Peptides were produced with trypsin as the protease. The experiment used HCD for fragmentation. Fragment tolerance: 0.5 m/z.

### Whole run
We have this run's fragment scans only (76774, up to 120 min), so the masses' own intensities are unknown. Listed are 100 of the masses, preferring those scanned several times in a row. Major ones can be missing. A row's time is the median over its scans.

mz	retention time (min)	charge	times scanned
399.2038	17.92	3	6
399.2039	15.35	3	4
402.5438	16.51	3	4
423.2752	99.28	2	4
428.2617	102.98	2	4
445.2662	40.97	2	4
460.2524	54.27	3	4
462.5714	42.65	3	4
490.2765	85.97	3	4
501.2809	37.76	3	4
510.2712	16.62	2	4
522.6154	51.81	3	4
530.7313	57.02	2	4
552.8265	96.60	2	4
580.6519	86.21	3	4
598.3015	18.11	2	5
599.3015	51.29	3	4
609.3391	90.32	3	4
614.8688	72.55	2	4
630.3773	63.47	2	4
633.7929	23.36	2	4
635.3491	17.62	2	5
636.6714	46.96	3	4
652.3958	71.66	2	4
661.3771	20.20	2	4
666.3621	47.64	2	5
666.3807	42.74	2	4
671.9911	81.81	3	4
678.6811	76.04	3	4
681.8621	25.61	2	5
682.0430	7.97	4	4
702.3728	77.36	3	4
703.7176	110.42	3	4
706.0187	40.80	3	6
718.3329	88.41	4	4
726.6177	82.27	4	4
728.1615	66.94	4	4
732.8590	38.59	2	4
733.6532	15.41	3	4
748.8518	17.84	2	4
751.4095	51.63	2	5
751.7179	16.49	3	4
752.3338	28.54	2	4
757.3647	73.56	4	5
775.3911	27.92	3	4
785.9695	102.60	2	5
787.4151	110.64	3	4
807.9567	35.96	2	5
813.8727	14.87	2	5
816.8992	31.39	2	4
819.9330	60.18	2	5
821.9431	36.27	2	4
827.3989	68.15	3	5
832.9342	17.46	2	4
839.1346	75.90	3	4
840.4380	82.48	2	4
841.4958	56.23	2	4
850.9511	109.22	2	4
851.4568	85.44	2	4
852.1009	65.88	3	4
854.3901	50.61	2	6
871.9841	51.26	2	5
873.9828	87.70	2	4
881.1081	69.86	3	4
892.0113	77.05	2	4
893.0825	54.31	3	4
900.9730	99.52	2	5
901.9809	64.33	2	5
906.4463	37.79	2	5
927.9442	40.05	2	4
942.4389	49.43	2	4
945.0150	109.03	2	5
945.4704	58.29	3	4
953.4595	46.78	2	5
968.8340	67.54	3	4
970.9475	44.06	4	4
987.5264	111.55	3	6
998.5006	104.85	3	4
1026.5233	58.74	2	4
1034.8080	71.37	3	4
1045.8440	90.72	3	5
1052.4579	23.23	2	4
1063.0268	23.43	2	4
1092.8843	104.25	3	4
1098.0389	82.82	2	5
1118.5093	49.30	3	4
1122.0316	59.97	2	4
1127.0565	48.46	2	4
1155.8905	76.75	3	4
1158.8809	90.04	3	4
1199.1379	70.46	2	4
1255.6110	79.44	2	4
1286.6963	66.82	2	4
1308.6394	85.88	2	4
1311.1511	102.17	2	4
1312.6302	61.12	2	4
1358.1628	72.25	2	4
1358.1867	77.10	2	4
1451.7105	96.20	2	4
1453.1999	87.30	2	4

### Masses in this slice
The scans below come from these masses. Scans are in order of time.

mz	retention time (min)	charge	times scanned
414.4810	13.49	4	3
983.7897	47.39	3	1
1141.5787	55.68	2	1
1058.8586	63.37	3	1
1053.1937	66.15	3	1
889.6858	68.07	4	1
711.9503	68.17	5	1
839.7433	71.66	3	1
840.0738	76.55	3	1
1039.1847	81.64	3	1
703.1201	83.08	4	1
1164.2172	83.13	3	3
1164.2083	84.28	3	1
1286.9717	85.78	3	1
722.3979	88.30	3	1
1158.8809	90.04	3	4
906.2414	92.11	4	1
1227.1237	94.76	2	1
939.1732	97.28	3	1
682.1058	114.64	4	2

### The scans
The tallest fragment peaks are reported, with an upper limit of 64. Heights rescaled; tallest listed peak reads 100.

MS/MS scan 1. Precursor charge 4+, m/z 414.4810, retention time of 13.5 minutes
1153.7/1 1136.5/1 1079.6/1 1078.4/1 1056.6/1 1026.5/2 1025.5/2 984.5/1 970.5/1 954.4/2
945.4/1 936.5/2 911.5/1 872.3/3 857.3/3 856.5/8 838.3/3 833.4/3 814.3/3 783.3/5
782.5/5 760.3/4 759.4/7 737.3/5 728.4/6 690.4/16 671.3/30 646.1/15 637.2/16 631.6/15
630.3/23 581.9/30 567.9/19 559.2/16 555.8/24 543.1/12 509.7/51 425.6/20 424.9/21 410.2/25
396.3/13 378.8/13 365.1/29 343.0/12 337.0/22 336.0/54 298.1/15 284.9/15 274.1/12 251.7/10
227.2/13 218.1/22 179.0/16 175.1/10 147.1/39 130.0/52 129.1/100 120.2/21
Best candidate: KAN(+0.98)RVTKPEAGHFAK [highly likely]
Fragment matches:
  147.1 y1
  218.1 y2
  365.1 y3
  251.7 y4²⁺
  559.2 y5
  630.3 y6
  759.4 y7
  856.5 y8
  984.5 y9
  543.1 y10²⁺
  728.4 y13²⁺
  509.7 y14³⁺
  671.3 b6
  336.0 b6²⁺
  1025.5 b9
  646.1 b12²⁺
  129.1 y1-H2O
  838.3 y8-H2O
  298.1 b3-NH3
  410.2 precursor-H2O⁴⁺
  120.2 imm. F
  760.3 y7 M+1

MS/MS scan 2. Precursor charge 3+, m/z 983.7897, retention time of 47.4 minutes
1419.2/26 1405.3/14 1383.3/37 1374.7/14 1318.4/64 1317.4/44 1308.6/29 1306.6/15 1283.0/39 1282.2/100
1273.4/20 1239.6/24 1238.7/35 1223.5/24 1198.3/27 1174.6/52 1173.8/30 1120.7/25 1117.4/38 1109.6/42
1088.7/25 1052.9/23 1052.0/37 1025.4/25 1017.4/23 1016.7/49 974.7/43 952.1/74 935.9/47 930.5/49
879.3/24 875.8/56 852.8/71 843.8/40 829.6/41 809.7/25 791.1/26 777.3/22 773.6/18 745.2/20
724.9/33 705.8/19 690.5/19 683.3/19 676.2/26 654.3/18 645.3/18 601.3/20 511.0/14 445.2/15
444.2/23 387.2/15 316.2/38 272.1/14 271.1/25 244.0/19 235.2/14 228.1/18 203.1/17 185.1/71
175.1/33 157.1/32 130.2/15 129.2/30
Best candidate: IAMASEEDAGDSDNRNGQALLDLQSNSK [almost certain]
Fragment matches:
  676.2 y6
  1017.4 y9
  1088.7 y10
  829.6 y15²⁺
  930.5 y17²⁺
  1016.7 y19²⁺
  1052.0 y20²⁺
  1109.6 y21²⁺
  1173.8 y22²⁺
  1238.7 y23²⁺
  1282.2 y24²⁺
  1317.4 y25²⁺
  1383.3 y26²⁺
  185.1 b2
  316.2 b3
  387.2 b4
  129.2 y1-H2O
  1308.6 y25-H2O²⁺
  157.1 a2

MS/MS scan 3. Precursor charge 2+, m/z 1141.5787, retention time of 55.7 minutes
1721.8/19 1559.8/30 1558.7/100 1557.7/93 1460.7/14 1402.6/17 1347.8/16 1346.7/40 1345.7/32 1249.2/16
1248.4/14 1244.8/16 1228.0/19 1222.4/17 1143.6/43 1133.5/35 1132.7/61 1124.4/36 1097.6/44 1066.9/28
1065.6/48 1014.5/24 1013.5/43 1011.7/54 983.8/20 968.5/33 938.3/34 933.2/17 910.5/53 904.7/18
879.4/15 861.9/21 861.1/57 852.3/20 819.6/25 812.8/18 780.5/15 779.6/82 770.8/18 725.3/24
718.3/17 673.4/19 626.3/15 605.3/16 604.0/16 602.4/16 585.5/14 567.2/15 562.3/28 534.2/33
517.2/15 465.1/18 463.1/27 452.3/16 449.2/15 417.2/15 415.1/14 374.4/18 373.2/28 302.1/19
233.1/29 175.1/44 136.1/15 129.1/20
Best candidate: FLSDVYPDGFKGHTLTLSER [almost certain]
Fragment matches:
  175.1 y1
  605.3 y5
  718.3 y6
  819.6 y7
  1013.5 y9
  1345.7 y12
  673.4 y12²⁺
  1460.7 y13
  1557.7 y14
  779.6 y14²⁺
  861.1 y15²⁺
  910.5 y16²⁺
  968.5 y17²⁺
  1011.7 y18²⁺
  463.1 b4
  562.3 b5
  725.3 b6
  373.2 y3-H2O
  233.1 a2
  534.2 a5
  1132.7 precursor-H2O²⁺
  136.1 imm. Y
  1014.5 y9 M+1
  1558.7 y14 M+1

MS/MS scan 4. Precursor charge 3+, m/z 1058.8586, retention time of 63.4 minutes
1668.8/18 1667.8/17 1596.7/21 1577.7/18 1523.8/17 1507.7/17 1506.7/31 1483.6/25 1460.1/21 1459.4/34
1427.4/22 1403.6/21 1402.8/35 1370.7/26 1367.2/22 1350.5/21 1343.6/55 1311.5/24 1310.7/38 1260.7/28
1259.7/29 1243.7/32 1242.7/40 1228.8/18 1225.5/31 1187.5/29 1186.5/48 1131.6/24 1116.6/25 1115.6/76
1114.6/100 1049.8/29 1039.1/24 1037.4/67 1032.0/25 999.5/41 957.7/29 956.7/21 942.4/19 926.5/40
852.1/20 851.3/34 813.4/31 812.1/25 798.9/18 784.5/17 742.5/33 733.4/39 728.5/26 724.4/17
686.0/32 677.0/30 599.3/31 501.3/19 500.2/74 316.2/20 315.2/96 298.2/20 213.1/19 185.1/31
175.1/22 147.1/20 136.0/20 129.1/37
Best candidate: KQIALTEQGAQWLEENREQVEM(+15.99)IEER via the M+1 peak [more likely than not] or KQIALTEQGAQW(+15.99)LEENREQVEMIEER via the M+1 peak [less likely]
Positional isomers that this scan does not fully resolve.
Fragment matches (top candidate):
  175.1 y1
  1577.7 y12
  1131.6 y18²⁺
  1310.7 y21²⁺
  1367.2 y22²⁺
  1402.8 y23²⁺
  1459.4 y24²⁺
  129.1 b2²⁺
  784.5 b7
  1596.7 b14
  798.9 b14²⁺
  957.7 b24³⁺

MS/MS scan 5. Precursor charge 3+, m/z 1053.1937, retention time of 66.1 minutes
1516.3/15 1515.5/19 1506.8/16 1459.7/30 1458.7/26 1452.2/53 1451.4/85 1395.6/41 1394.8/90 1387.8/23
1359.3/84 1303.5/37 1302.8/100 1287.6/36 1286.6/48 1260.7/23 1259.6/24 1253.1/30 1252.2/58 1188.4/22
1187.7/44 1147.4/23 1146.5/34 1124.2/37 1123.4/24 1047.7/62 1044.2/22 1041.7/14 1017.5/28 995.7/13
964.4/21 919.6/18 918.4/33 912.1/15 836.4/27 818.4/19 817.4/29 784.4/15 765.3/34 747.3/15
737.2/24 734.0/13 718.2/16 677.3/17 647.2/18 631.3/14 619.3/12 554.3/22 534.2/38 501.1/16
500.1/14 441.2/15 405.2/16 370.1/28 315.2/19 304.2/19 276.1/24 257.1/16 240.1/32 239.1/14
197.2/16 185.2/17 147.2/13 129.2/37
Best candidate: KQIALTEQGAQWLEENREQVEMIEER [highly likely]
Fragment matches:
  304.2 y2
  677.3 y5
  995.7 y15²⁺
  1123.4 y18²⁺
  1187.7 y19²⁺
  1252.2 y20²⁺
  1302.8 y21²⁺
  1359.3 y22²⁺
  1394.8 y23²⁺
  1451.4 y24²⁺
  1515.5 y25²⁺
  257.1 b2
  129.2 b2²⁺
  370.1 b3
  441.2 b4
  554.3 b5
  784.4 b7
  239.1 b2-H2O
  240.1 b2-NH3

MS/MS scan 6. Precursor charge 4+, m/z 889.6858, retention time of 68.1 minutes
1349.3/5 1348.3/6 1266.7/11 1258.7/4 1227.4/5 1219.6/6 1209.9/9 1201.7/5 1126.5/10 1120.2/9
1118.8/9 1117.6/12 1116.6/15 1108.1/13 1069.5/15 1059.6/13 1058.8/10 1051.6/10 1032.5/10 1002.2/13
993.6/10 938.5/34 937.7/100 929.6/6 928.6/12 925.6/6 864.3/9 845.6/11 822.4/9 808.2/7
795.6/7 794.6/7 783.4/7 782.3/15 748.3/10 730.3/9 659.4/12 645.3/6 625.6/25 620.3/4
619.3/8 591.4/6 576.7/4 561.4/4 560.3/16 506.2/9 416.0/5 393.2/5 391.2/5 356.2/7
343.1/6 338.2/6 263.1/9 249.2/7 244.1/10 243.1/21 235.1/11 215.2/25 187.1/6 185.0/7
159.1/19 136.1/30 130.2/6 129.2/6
Best candidate: EILYNDIYNWDNEPSTNTLEVHIHNLRDK [almost certain]
Fragment matches:
  645.3 y5
  782.3 y6
  1032.5 y8
  845.6 y14²⁺
  937.7 y16²⁺
  625.6 y16³⁺
  1002.2 y17²⁺
  1116.6 y19²⁺
  1209.9 y20²⁺
  1266.7 y21²⁺
  1348.3 y22²⁺
  243.1 b2
  356.2 b3
  748.3 b6
  129.2 y1-H2O
  928.6 y16-H2O²⁺
  338.2 b3-H2O
  730.3 b6-H2O
  215.2 a2
  136.1 imm. Y
  159.1 imm. W
  783.4 y6 M+1

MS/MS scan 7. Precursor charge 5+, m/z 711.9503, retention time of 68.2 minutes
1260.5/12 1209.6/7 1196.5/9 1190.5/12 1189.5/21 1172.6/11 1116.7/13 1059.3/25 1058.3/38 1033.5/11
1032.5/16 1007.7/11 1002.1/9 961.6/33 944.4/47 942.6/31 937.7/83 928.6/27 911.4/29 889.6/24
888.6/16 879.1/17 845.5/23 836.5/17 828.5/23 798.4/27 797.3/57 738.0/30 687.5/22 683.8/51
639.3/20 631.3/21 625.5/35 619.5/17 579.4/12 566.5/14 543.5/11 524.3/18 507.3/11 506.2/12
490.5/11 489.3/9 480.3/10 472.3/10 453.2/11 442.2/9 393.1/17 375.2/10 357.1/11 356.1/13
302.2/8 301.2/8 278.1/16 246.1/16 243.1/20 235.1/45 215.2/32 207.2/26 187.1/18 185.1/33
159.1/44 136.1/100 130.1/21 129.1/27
The same neutral mass as scan 6, at another charge and at about the same time. Shared peaks include that scan's b3, y8, y14²⁺, y16²⁺, y16³⁺, y17²⁺, y19²⁺ and y20²⁺.
Best candidate: EILYNDIYNWDNEPSTNTLEVHIHNLRDK [almost certain]
Fragment matches:
  1032.5 y8
  566.5 y9²⁺
  1260.5 y10
  687.5 y11²⁺
  738.0 y12²⁺
  845.5 y14²⁺
  937.7 y16²⁺
  625.5 y16³⁺
  1002.1 y17²⁺
  1116.7 y19²⁺
  1209.6 y20²⁺
  243.1 b2
  356.1 b3
  129.1 y1-H2O
  928.6 y16-H2O²⁺
  215.2 a2
  136.1 imm. Y
  159.1 imm. W
  1033.5 y8 M+1

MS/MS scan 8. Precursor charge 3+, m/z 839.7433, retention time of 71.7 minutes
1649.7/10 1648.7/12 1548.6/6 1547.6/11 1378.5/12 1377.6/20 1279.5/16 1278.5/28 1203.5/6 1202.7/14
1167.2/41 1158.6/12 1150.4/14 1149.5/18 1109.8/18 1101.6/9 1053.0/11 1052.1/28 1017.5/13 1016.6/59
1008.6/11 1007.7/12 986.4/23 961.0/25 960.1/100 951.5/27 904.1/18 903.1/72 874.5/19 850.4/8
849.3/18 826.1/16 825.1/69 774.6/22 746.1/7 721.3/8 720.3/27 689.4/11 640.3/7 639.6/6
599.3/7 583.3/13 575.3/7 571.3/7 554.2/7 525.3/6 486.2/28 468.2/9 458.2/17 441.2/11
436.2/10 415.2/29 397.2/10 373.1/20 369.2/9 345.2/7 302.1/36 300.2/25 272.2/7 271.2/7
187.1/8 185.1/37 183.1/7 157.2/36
Best candidate: LADDALNGVTGLVEYHEHFNRF [almost certain]
Fragment matches:
  436.2 y3
  583.3 y4
  720.3 y5
  849.3 y6
  986.4 y7
  1149.5 y8
  575.3 y8²⁺
  1278.5 y9
  1377.6 y10
  689.4 y10²⁺
  746.1 y11²⁺
  1547.6 y12
  774.6 y12²⁺
  1648.7 y13
  825.1 y13²⁺
  874.5 y14²⁺
  903.1 y15²⁺
  960.1 y16²⁺
  1016.6 y17²⁺
  1052.1 y18²⁺
  1109.8 y19²⁺
  1167.2 y20²⁺
  1202.7 y21²⁺
  185.1 b2
  300.2 b3
  415.2 b4
  486.2 b5
  599.3 b6
  1007.7 y17-H2O²⁺
  397.2 b4-H2O
  468.2 b5-H2O
  157.2 a2
  272.2 a3
  458.2 a5
  721.3 y5 M+1
  850.4 y6 M+1
  1150.4 y8 M+1
  1279.5 y9 M+1
  1378.5 y10 M+1
  1548.6 y12 M+1
  1649.7 y13 M+1

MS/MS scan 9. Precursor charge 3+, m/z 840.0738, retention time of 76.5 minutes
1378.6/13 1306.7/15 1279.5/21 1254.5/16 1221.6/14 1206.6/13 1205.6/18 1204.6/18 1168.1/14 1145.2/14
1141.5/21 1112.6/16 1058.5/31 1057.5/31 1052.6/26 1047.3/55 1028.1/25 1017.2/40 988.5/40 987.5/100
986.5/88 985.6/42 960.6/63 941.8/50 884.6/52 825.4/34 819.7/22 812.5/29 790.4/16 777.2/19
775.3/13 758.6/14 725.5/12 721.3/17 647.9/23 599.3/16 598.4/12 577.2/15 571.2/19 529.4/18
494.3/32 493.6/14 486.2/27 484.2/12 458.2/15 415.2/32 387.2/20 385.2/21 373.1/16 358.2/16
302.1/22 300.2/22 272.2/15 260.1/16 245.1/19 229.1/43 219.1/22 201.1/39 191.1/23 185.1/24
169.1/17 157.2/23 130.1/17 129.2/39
Relative to scan 8, this peptide measures about 0.99 Da heavier. Recurring here: that scan's b2, b3, b4, b5, b6, y13²⁺, y16²⁺ and y18²⁺.
Best candidate: LADDALNGVTGLVEYHEHFN(+0.98)RF [about even] or LADDALNGVTGLVEYHEHFNR(+0.98)F [less likely]
Positional isomers that this scan does not fully resolve.
Fragment matches (top candidate):
  219.1 y3²⁺
  721.3 y5
  987.5 y7
  494.3 y7²⁺
  1279.5 y9
  1378.6 y10
  775.3 y12²⁺
  825.4 y13²⁺
  960.6 y16²⁺
  1017.2 y17²⁺
  1052.6 y18²⁺
  185.1 b2
  300.2 b3
  415.2 b4
  486.2 b5
  599.3 b6
  1221.6 b13-H2O
  157.2 a2
  272.2 a3
  387.2 a4
  458.2 a5
  571.2 b12²⁺ or a6
  988.5 y7 M+1

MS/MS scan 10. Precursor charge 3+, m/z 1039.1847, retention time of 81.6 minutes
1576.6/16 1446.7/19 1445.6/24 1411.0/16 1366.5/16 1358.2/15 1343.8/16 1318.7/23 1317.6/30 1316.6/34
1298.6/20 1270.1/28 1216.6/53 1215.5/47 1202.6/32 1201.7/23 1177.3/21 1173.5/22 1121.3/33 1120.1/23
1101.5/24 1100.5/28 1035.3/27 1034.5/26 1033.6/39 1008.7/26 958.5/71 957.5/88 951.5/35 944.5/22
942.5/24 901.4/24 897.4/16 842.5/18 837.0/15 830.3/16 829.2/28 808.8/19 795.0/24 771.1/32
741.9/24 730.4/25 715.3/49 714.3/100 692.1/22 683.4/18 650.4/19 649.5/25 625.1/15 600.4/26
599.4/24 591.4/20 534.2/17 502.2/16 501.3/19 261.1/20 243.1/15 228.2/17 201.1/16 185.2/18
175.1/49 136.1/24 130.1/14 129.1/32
Best candidate: VEQRTDLDKLVIEMETN(+0.98)GTIDPEEAIR [highly likely]
Fragment matches:
  175.1 y1
  714.3 y6
  829.2 y7
  942.5 y8
  1100.5 y10
  1215.5 y11
  1316.6 y12
  1445.6 y13
  1576.6 y14
  842.5 b7
  957.5 b8
  649.5 b11²⁺
  1008.7 b17²⁺
  1201.7 b21²⁺
  1298.6 y12-H2O
  201.1 a2
  715.3 y6 M+1
  830.3 y7 M+1
  1101.5 y10 M+1
  1317.6 y12 M+1
  1446.7 y13 M+1

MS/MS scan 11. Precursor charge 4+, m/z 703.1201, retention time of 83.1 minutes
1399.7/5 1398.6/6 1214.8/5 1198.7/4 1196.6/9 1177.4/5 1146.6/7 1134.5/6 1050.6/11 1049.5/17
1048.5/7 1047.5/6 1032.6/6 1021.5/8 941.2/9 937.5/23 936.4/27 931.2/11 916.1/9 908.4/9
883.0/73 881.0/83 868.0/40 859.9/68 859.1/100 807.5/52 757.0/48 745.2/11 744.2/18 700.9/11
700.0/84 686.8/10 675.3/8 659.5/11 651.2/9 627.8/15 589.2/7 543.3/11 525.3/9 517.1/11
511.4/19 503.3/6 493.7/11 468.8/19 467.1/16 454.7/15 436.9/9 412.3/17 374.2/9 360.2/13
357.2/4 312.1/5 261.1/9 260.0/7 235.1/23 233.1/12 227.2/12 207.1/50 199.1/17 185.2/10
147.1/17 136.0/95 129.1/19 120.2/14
Best candidate: YAGERVM(+15.99)LLFTNPTDVERLVEGGVK [about even] or YAGERVM(+15.99)LLFTNPTDVERIVEGGVK [about even]
The sequence fits with Ile and with Leu.
Fragment matches (top candidate):
  147.1 y1
  360.2 y4
  493.7 y9²⁺
  543.3 y10²⁺
  651.2 y12²⁺
  1398.6 y13
  700.0 y13²⁺
  467.1 y13³⁺
  757.0 y14²⁺
  807.5 y15²⁺
  881.0 y16²⁺
  859.1 y23³⁺
  883.0 y24³⁺
  235.1 b2
  412.3 b7²⁺
  936.4 b8
  468.8 b8²⁺
  1049.5 b9
  525.3 b9²⁺
  1196.6 b10
  129.1 y1-H2O
  1032.6 b9-NH3
  207.1 a2
  908.4 a8
  1021.5 a9
  120.2 imm. F
  136.0 imm. Y
  1050.6 b9 M+1
  1399.7 y13 M+1

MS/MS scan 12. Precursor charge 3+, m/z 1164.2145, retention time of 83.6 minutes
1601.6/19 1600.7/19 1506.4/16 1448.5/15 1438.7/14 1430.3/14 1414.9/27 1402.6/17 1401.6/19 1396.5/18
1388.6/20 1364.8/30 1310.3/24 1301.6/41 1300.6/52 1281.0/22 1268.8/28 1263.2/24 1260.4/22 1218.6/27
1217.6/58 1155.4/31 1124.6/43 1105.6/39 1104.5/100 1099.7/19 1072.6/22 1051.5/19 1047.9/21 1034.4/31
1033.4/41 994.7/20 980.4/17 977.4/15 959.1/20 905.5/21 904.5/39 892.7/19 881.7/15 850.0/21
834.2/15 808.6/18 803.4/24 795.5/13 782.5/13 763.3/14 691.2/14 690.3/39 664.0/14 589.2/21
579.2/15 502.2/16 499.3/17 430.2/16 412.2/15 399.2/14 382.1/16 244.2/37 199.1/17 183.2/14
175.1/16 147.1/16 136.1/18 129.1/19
Best candidate: GGGDETFVQGRYEGFGPN(+0.98)GSM(+15.99)IIAETLTSNVNR [more likely than not] or GGGDETFVQGR(+0.98)YEGFGPNGSM(+15.99)IIAETLTSNVNR [less likely]
Positional isomers that this scan does not fully resolve.
Fragment matches (top candidate):
  175.1 y1
  502.2 y4
  589.2 y5
  690.3 y6
  803.4 y7
  904.5 y8
  1033.4 y9
  1104.5 y10
  1217.6 y11
  1047.9 y20²⁺
  1300.6 y24²⁺
  1364.8 y25²⁺
  763.3 b8
  382.1 b8²⁺
  1396.5 b13
  1600.7 b15
  1401.6 b27²⁺
  1263.2 y23-H2O²⁺
  136.1 imm. Y
  691.2 y6 M+1
  905.5 y8 M+1
  1034.4 y9 M+1
  1105.6 y10 M+1
  1218.6 y11 M+1

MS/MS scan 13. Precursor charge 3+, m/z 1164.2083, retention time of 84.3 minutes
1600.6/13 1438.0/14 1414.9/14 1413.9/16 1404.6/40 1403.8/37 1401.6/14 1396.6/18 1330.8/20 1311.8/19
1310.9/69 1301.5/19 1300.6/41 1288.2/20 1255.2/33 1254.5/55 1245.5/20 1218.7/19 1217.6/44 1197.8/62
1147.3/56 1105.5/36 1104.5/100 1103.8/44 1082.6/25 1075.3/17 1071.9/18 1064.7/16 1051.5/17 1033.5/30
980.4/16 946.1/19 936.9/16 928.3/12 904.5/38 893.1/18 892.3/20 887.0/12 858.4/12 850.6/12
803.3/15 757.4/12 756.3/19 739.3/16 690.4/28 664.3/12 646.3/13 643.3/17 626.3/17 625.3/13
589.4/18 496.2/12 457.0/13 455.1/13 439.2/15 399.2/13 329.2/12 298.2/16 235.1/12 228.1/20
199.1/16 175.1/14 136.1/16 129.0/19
Best candidate: GGGDETFVQGRYEGFGPN(+0.98)GSM(+15.99)IIAETLTSNVNR [more likely than not]
Fragment matches:
  175.1 y1
  589.4 y5
  690.4 y6
  803.3 y7
  904.5 y8
  1033.5 y9
  1217.6 y11
  1330.8 y12
  739.3 y13²⁺
  946.1 y18²⁺
  1300.6 y24²⁺
  664.3 b7
  1396.6 b13
  1600.6 b15
  1401.6 b27²⁺
  936.9 y18-H2O²⁺
  646.3 b7-H2O
  1071.9 b21-H2O²⁺
  1104.5 y10 or b11
  136.1 imm. Y
  1218.7 y11 M+1

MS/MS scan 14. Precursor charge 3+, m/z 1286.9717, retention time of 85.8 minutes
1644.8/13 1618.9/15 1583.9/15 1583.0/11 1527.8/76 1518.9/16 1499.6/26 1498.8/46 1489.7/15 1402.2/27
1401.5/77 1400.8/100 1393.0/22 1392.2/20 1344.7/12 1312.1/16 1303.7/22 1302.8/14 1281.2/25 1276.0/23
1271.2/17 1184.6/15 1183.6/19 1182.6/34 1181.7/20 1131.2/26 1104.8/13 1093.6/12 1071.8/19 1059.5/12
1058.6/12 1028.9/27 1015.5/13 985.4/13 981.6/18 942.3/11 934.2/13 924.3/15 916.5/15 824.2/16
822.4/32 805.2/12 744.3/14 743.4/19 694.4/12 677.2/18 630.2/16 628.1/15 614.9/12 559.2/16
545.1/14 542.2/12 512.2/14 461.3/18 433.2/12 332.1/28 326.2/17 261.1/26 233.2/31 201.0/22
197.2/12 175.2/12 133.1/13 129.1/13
Best candidate: FLAETDQGPVPVEITAVEDDHVVVDGNHMLAGQNLK via the M+1 peak [highly likely]
Fragment matches:
  559.2 y5
  630.2 y6
  743.4 y7
  1182.6 y11
  981.6 y18²⁺
  1131.2 y21²⁺
  1181.7 y22²⁺
  1302.8 y24²⁺
  1400.8 y26²⁺
  934.2 y26³⁺
  1498.8 y28²⁺
  261.1 b2
  332.1 b3
  461.3 b4
  677.2 b6
  805.2 b7
  1058.6 b10
  1281.2 b24²⁺
  129.1 y1-H2O
  542.2 y5-NH3
  1489.7 y28-H2O²⁺
  942.3 b9-NH3
  233.2 a2
  433.2 a4
  1183.6 y11 M+1

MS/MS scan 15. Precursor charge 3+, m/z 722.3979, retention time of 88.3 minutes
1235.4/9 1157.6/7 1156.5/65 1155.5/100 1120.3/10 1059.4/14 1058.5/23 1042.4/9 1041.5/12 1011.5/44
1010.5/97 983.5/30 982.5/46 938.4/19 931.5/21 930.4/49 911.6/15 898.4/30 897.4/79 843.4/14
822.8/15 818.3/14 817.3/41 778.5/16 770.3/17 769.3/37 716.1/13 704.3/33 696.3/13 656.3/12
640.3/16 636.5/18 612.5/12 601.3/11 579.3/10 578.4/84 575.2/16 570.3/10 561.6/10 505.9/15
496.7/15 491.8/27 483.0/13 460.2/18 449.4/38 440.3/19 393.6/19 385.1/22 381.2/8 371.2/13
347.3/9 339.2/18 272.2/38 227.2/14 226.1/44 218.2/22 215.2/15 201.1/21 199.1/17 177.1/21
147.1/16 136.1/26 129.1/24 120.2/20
Best candidate: LQRELEQLPQLLEDLEAK [almost certain]
Fragment matches:
  147.1 y1
  218.2 y2
  460.2 y4
  575.2 y5
  704.3 y6
  817.3 y7
  930.4 y8
  1058.5 y9
  1155.5 y10
  578.4 y10²⁺
  640.3 b5
  769.3 b6
  385.1 b6²⁺
  897.4 b7
  449.4 b7²⁺
  1010.5 b8
  505.9 b8²⁺
  129.1 y1-H2O
  1041.5 y9-NH3
  381.2 b3-NH3
  982.5 a8
  770.3 b6 M+1
  818.3 y7 M+1
  898.4 b7 M+1
  931.5 y8 M+1
  1011.5 b8 M+1
  1042.4 y9-NH3 M+1
  1059.4 y9 M+1
  1156.5 y10 M+1

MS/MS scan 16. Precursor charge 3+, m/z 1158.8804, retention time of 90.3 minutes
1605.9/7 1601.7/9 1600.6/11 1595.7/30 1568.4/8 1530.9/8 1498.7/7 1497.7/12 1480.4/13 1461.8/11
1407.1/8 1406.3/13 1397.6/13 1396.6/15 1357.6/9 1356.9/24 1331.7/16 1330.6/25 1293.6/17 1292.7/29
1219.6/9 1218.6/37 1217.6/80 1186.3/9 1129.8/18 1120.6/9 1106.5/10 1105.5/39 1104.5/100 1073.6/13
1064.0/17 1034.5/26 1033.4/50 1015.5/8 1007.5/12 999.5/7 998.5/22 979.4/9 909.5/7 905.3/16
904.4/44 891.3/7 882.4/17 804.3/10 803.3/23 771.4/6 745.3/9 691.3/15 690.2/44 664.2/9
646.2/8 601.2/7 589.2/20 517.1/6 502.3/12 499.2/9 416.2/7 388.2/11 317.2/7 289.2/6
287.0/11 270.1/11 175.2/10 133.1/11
Best candidate: GGGDETFVQGRYEGFGPN(+0.98)GSMIIAETLTSNVNR [highly likely]
Fragment matches:
  175.2 y1
  289.2 y2
  388.2 y3
  502.3 y4
  589.2 y5
  690.2 y6
  803.3 y7
  904.4 y8
  1033.4 y9
  1217.6 y11
  1330.6 y12
  1461.8 y13
  1605.9 y15
  909.5 y17²⁺
  1292.7 y24²⁺
  1356.9 y25²⁺
  1406.3 y26²⁺
  287.0 b4
  416.2 b5
  517.1 b6
  664.2 b7
  891.3 b9
  1396.6 b13
  1600.6 b15
  1007.5 b20²⁺
  1129.8 b22²⁺
  499.2 b6-H2O
  646.2 b7-H2O
  745.3 b8-H2O
  998.5 b20-H2O²⁺
  1064.0 b21-H2O²⁺
  1120.6 b22-H2O²⁺
  1104.5 y10 or b11
  1186.3 y22²⁺ or b23²⁺
  691.3 y6 M+1
  804.3 y7 M+1
  905.3 y8 M+1
  1034.5 y9 M+1
  1218.6 y11 M+1
  1331.7 y12 M+1
  1397.6 b13 M+1
  1601.7 b15 M+1

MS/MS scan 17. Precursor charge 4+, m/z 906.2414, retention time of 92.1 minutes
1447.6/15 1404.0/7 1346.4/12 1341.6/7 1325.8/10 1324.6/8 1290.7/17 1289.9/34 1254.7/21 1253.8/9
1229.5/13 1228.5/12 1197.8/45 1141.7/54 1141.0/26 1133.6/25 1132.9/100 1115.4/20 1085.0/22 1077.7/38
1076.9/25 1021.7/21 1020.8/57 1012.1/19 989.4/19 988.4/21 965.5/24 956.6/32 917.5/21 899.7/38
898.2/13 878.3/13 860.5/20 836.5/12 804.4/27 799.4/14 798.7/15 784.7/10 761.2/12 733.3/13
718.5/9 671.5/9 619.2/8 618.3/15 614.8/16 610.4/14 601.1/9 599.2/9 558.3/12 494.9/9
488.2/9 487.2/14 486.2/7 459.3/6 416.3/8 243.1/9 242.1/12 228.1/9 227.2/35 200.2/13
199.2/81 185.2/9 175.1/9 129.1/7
Best candidate: LIGSDDQSDIALLQIQNPSK(+42.01)LTQIAIADSDKLR [more likely than not]
Fragment matches:
  175.1 y1
  416.3 y3
  618.3 y5
  733.3 y6
  804.4 y7
  917.5 y8
  459.3 y8²⁺
  988.4 y9
  494.9 y9²⁺
  1229.5 y11
  899.7 y16²⁺
  956.6 y17²⁺
  1020.8 y18²⁺
  1076.9 y19²⁺
  718.5 y19³⁺
  1141.0 y20²⁺
  761.2 y20³⁺
  1197.8 y21²⁺
  1254.7 y22²⁺
  836.5 y22³⁺
  1289.9 y23²⁺
  1346.4 y24²⁺
  1404.0 y25²⁺
  1447.6 y26²⁺
  965.5 y26³⁺
  1132.9 y31³⁺
  227.2 b2
  486.2 b5
  1115.4 b11
  558.3 b11²⁺
  1228.5 b12
  1341.6 b13
  671.5 b13²⁺
  1324.6 b13-NH3
  199.2 a2
  619.2 y5 M+1

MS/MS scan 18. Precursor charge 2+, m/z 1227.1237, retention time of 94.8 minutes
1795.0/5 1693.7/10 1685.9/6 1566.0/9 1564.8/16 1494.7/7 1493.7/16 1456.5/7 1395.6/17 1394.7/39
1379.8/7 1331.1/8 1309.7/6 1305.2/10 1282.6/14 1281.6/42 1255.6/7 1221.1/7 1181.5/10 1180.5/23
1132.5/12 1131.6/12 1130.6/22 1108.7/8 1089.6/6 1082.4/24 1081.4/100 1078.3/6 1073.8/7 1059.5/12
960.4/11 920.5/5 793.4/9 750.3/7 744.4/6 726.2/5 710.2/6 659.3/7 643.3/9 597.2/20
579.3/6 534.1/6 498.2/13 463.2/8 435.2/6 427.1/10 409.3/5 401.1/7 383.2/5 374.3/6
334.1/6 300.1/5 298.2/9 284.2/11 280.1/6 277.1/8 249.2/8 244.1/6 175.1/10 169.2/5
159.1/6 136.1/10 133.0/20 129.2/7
Best candidate: YLGEPVTEAVITVPAYFNDAQR [almost certain]
Fragment matches:
  175.1 y1
  374.3 y3
  750.3 y6
  1081.4 y9
  1180.5 y10
  1281.6 y11
  1394.7 y12
  1493.7 y13
  1564.8 y14
  1693.7 y15
  1795.0 y16
  277.1 b2
  334.1 b3
  463.2 b4
  659.3 b6
  960.4 b9
  1059.5 b10
  1255.6 b12-H2O
  1685.9 b16-H2O
  249.2 a2
  435.2 a4
  1082.4 y9 M+1
  1181.5 y10 M+1
  1282.6 y11 M+1
  1395.6 y12 M+1
  1494.7 y13 M+1
  1566.0 y14 M+1

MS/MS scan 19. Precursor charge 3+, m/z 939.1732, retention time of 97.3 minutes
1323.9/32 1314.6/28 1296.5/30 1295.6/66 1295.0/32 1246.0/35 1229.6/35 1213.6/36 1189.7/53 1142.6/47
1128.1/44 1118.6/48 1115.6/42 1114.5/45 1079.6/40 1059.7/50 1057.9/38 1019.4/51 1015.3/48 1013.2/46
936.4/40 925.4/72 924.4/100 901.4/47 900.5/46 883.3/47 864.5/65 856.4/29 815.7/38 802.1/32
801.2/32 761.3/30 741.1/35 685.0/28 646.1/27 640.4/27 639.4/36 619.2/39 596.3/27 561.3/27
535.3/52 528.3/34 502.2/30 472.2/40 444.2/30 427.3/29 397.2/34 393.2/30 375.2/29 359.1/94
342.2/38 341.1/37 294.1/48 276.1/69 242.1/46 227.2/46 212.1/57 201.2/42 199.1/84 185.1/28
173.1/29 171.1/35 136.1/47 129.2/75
Best candidate: LLPNFIFVANIESKDPQQIISGN(+0.98)EK [highly likely]
Fragment matches:
  276.1 y2
  535.3 y5
  761.3 y7
  1114.5 y10
  1229.6 y11
  936.4 y17²⁺
  1059.7 y19²⁺
  1189.7 y21²⁺
  1295.6 y23²⁺
  227.2 b2
  1213.6 b22²⁺
  199.1 a2
  901.4 y16²⁺ or y24³⁺

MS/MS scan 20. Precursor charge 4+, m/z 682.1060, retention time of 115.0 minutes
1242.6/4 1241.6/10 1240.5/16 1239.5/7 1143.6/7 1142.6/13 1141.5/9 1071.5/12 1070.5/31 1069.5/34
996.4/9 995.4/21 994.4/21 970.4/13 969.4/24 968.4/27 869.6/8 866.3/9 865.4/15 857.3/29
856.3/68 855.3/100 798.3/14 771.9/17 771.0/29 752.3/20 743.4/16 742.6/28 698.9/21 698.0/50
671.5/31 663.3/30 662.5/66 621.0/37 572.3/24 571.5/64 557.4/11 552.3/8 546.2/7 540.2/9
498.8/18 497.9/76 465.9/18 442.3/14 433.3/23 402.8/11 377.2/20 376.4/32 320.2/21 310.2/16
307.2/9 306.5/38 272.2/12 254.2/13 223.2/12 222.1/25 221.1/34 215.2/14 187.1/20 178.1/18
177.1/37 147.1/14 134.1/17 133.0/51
Best candidate: none found

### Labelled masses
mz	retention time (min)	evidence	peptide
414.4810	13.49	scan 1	KAN(+0.98)RVTKPEAGHFAK
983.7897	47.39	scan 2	IAMASEEDAGDSDNRNGQALLDLQSNSK
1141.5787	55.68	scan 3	FLSDVYPDGFKGHTLTLSER
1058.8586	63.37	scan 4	KQIALTEQGAQWLEENREQVEM(+15.99)IEER via the M+1 peak (site uncertain)
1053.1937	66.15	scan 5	KQIALTEQGAQWLEENREQVEMIEER
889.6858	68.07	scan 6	EILYNDIYNWDNEPSTNTLEVHIHNLRDK
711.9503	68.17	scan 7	EILYNDIYNWDNEPSTNTLEVHIHNLRDK
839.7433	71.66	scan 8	LADDALNGVTGLVEYHEHFNRF
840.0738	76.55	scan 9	LADDALNGVTGLVEYHEHFN(+0.98)RF (site uncertain)
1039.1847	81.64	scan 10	VEQRTDLDKLVIEMETN(+0.98)GTIDPEEAIR
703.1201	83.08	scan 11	YAGERVM(+15.99)LLFTNPTDVERLVEGGVK (I or L uncertain)
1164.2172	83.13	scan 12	GGGDETFVQGRYEGFGPN(+0.98)GSM(+15.99)IIAETLTSNVNR (site uncertain)
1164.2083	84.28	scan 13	GGGDETFVQGRYEGFGPN(+0.98)GSM(+15.99)IIAETLTSNVNR (uncertain)
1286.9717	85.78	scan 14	FLAETDQGPVPVEITAVEDDHVVVDGNHMLAGQNLK via the M+1 peak
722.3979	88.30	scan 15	LQRELEQLPQLLEDLEAK
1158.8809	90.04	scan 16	GGGDETFVQGRYEGFGPN(+0.98)GSMIIAETLTSNVNR
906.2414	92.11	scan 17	LIGSDDQSDIALLQIQNPSK(+42.01)LTQIAIADSDKLR (uncertain)
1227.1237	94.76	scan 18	YLGEPVTEAVITVPAYFNDAQR
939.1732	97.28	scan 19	LLPNFIFVANIESKDPQQIISGN(+0.98)EK
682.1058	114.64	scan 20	not assigned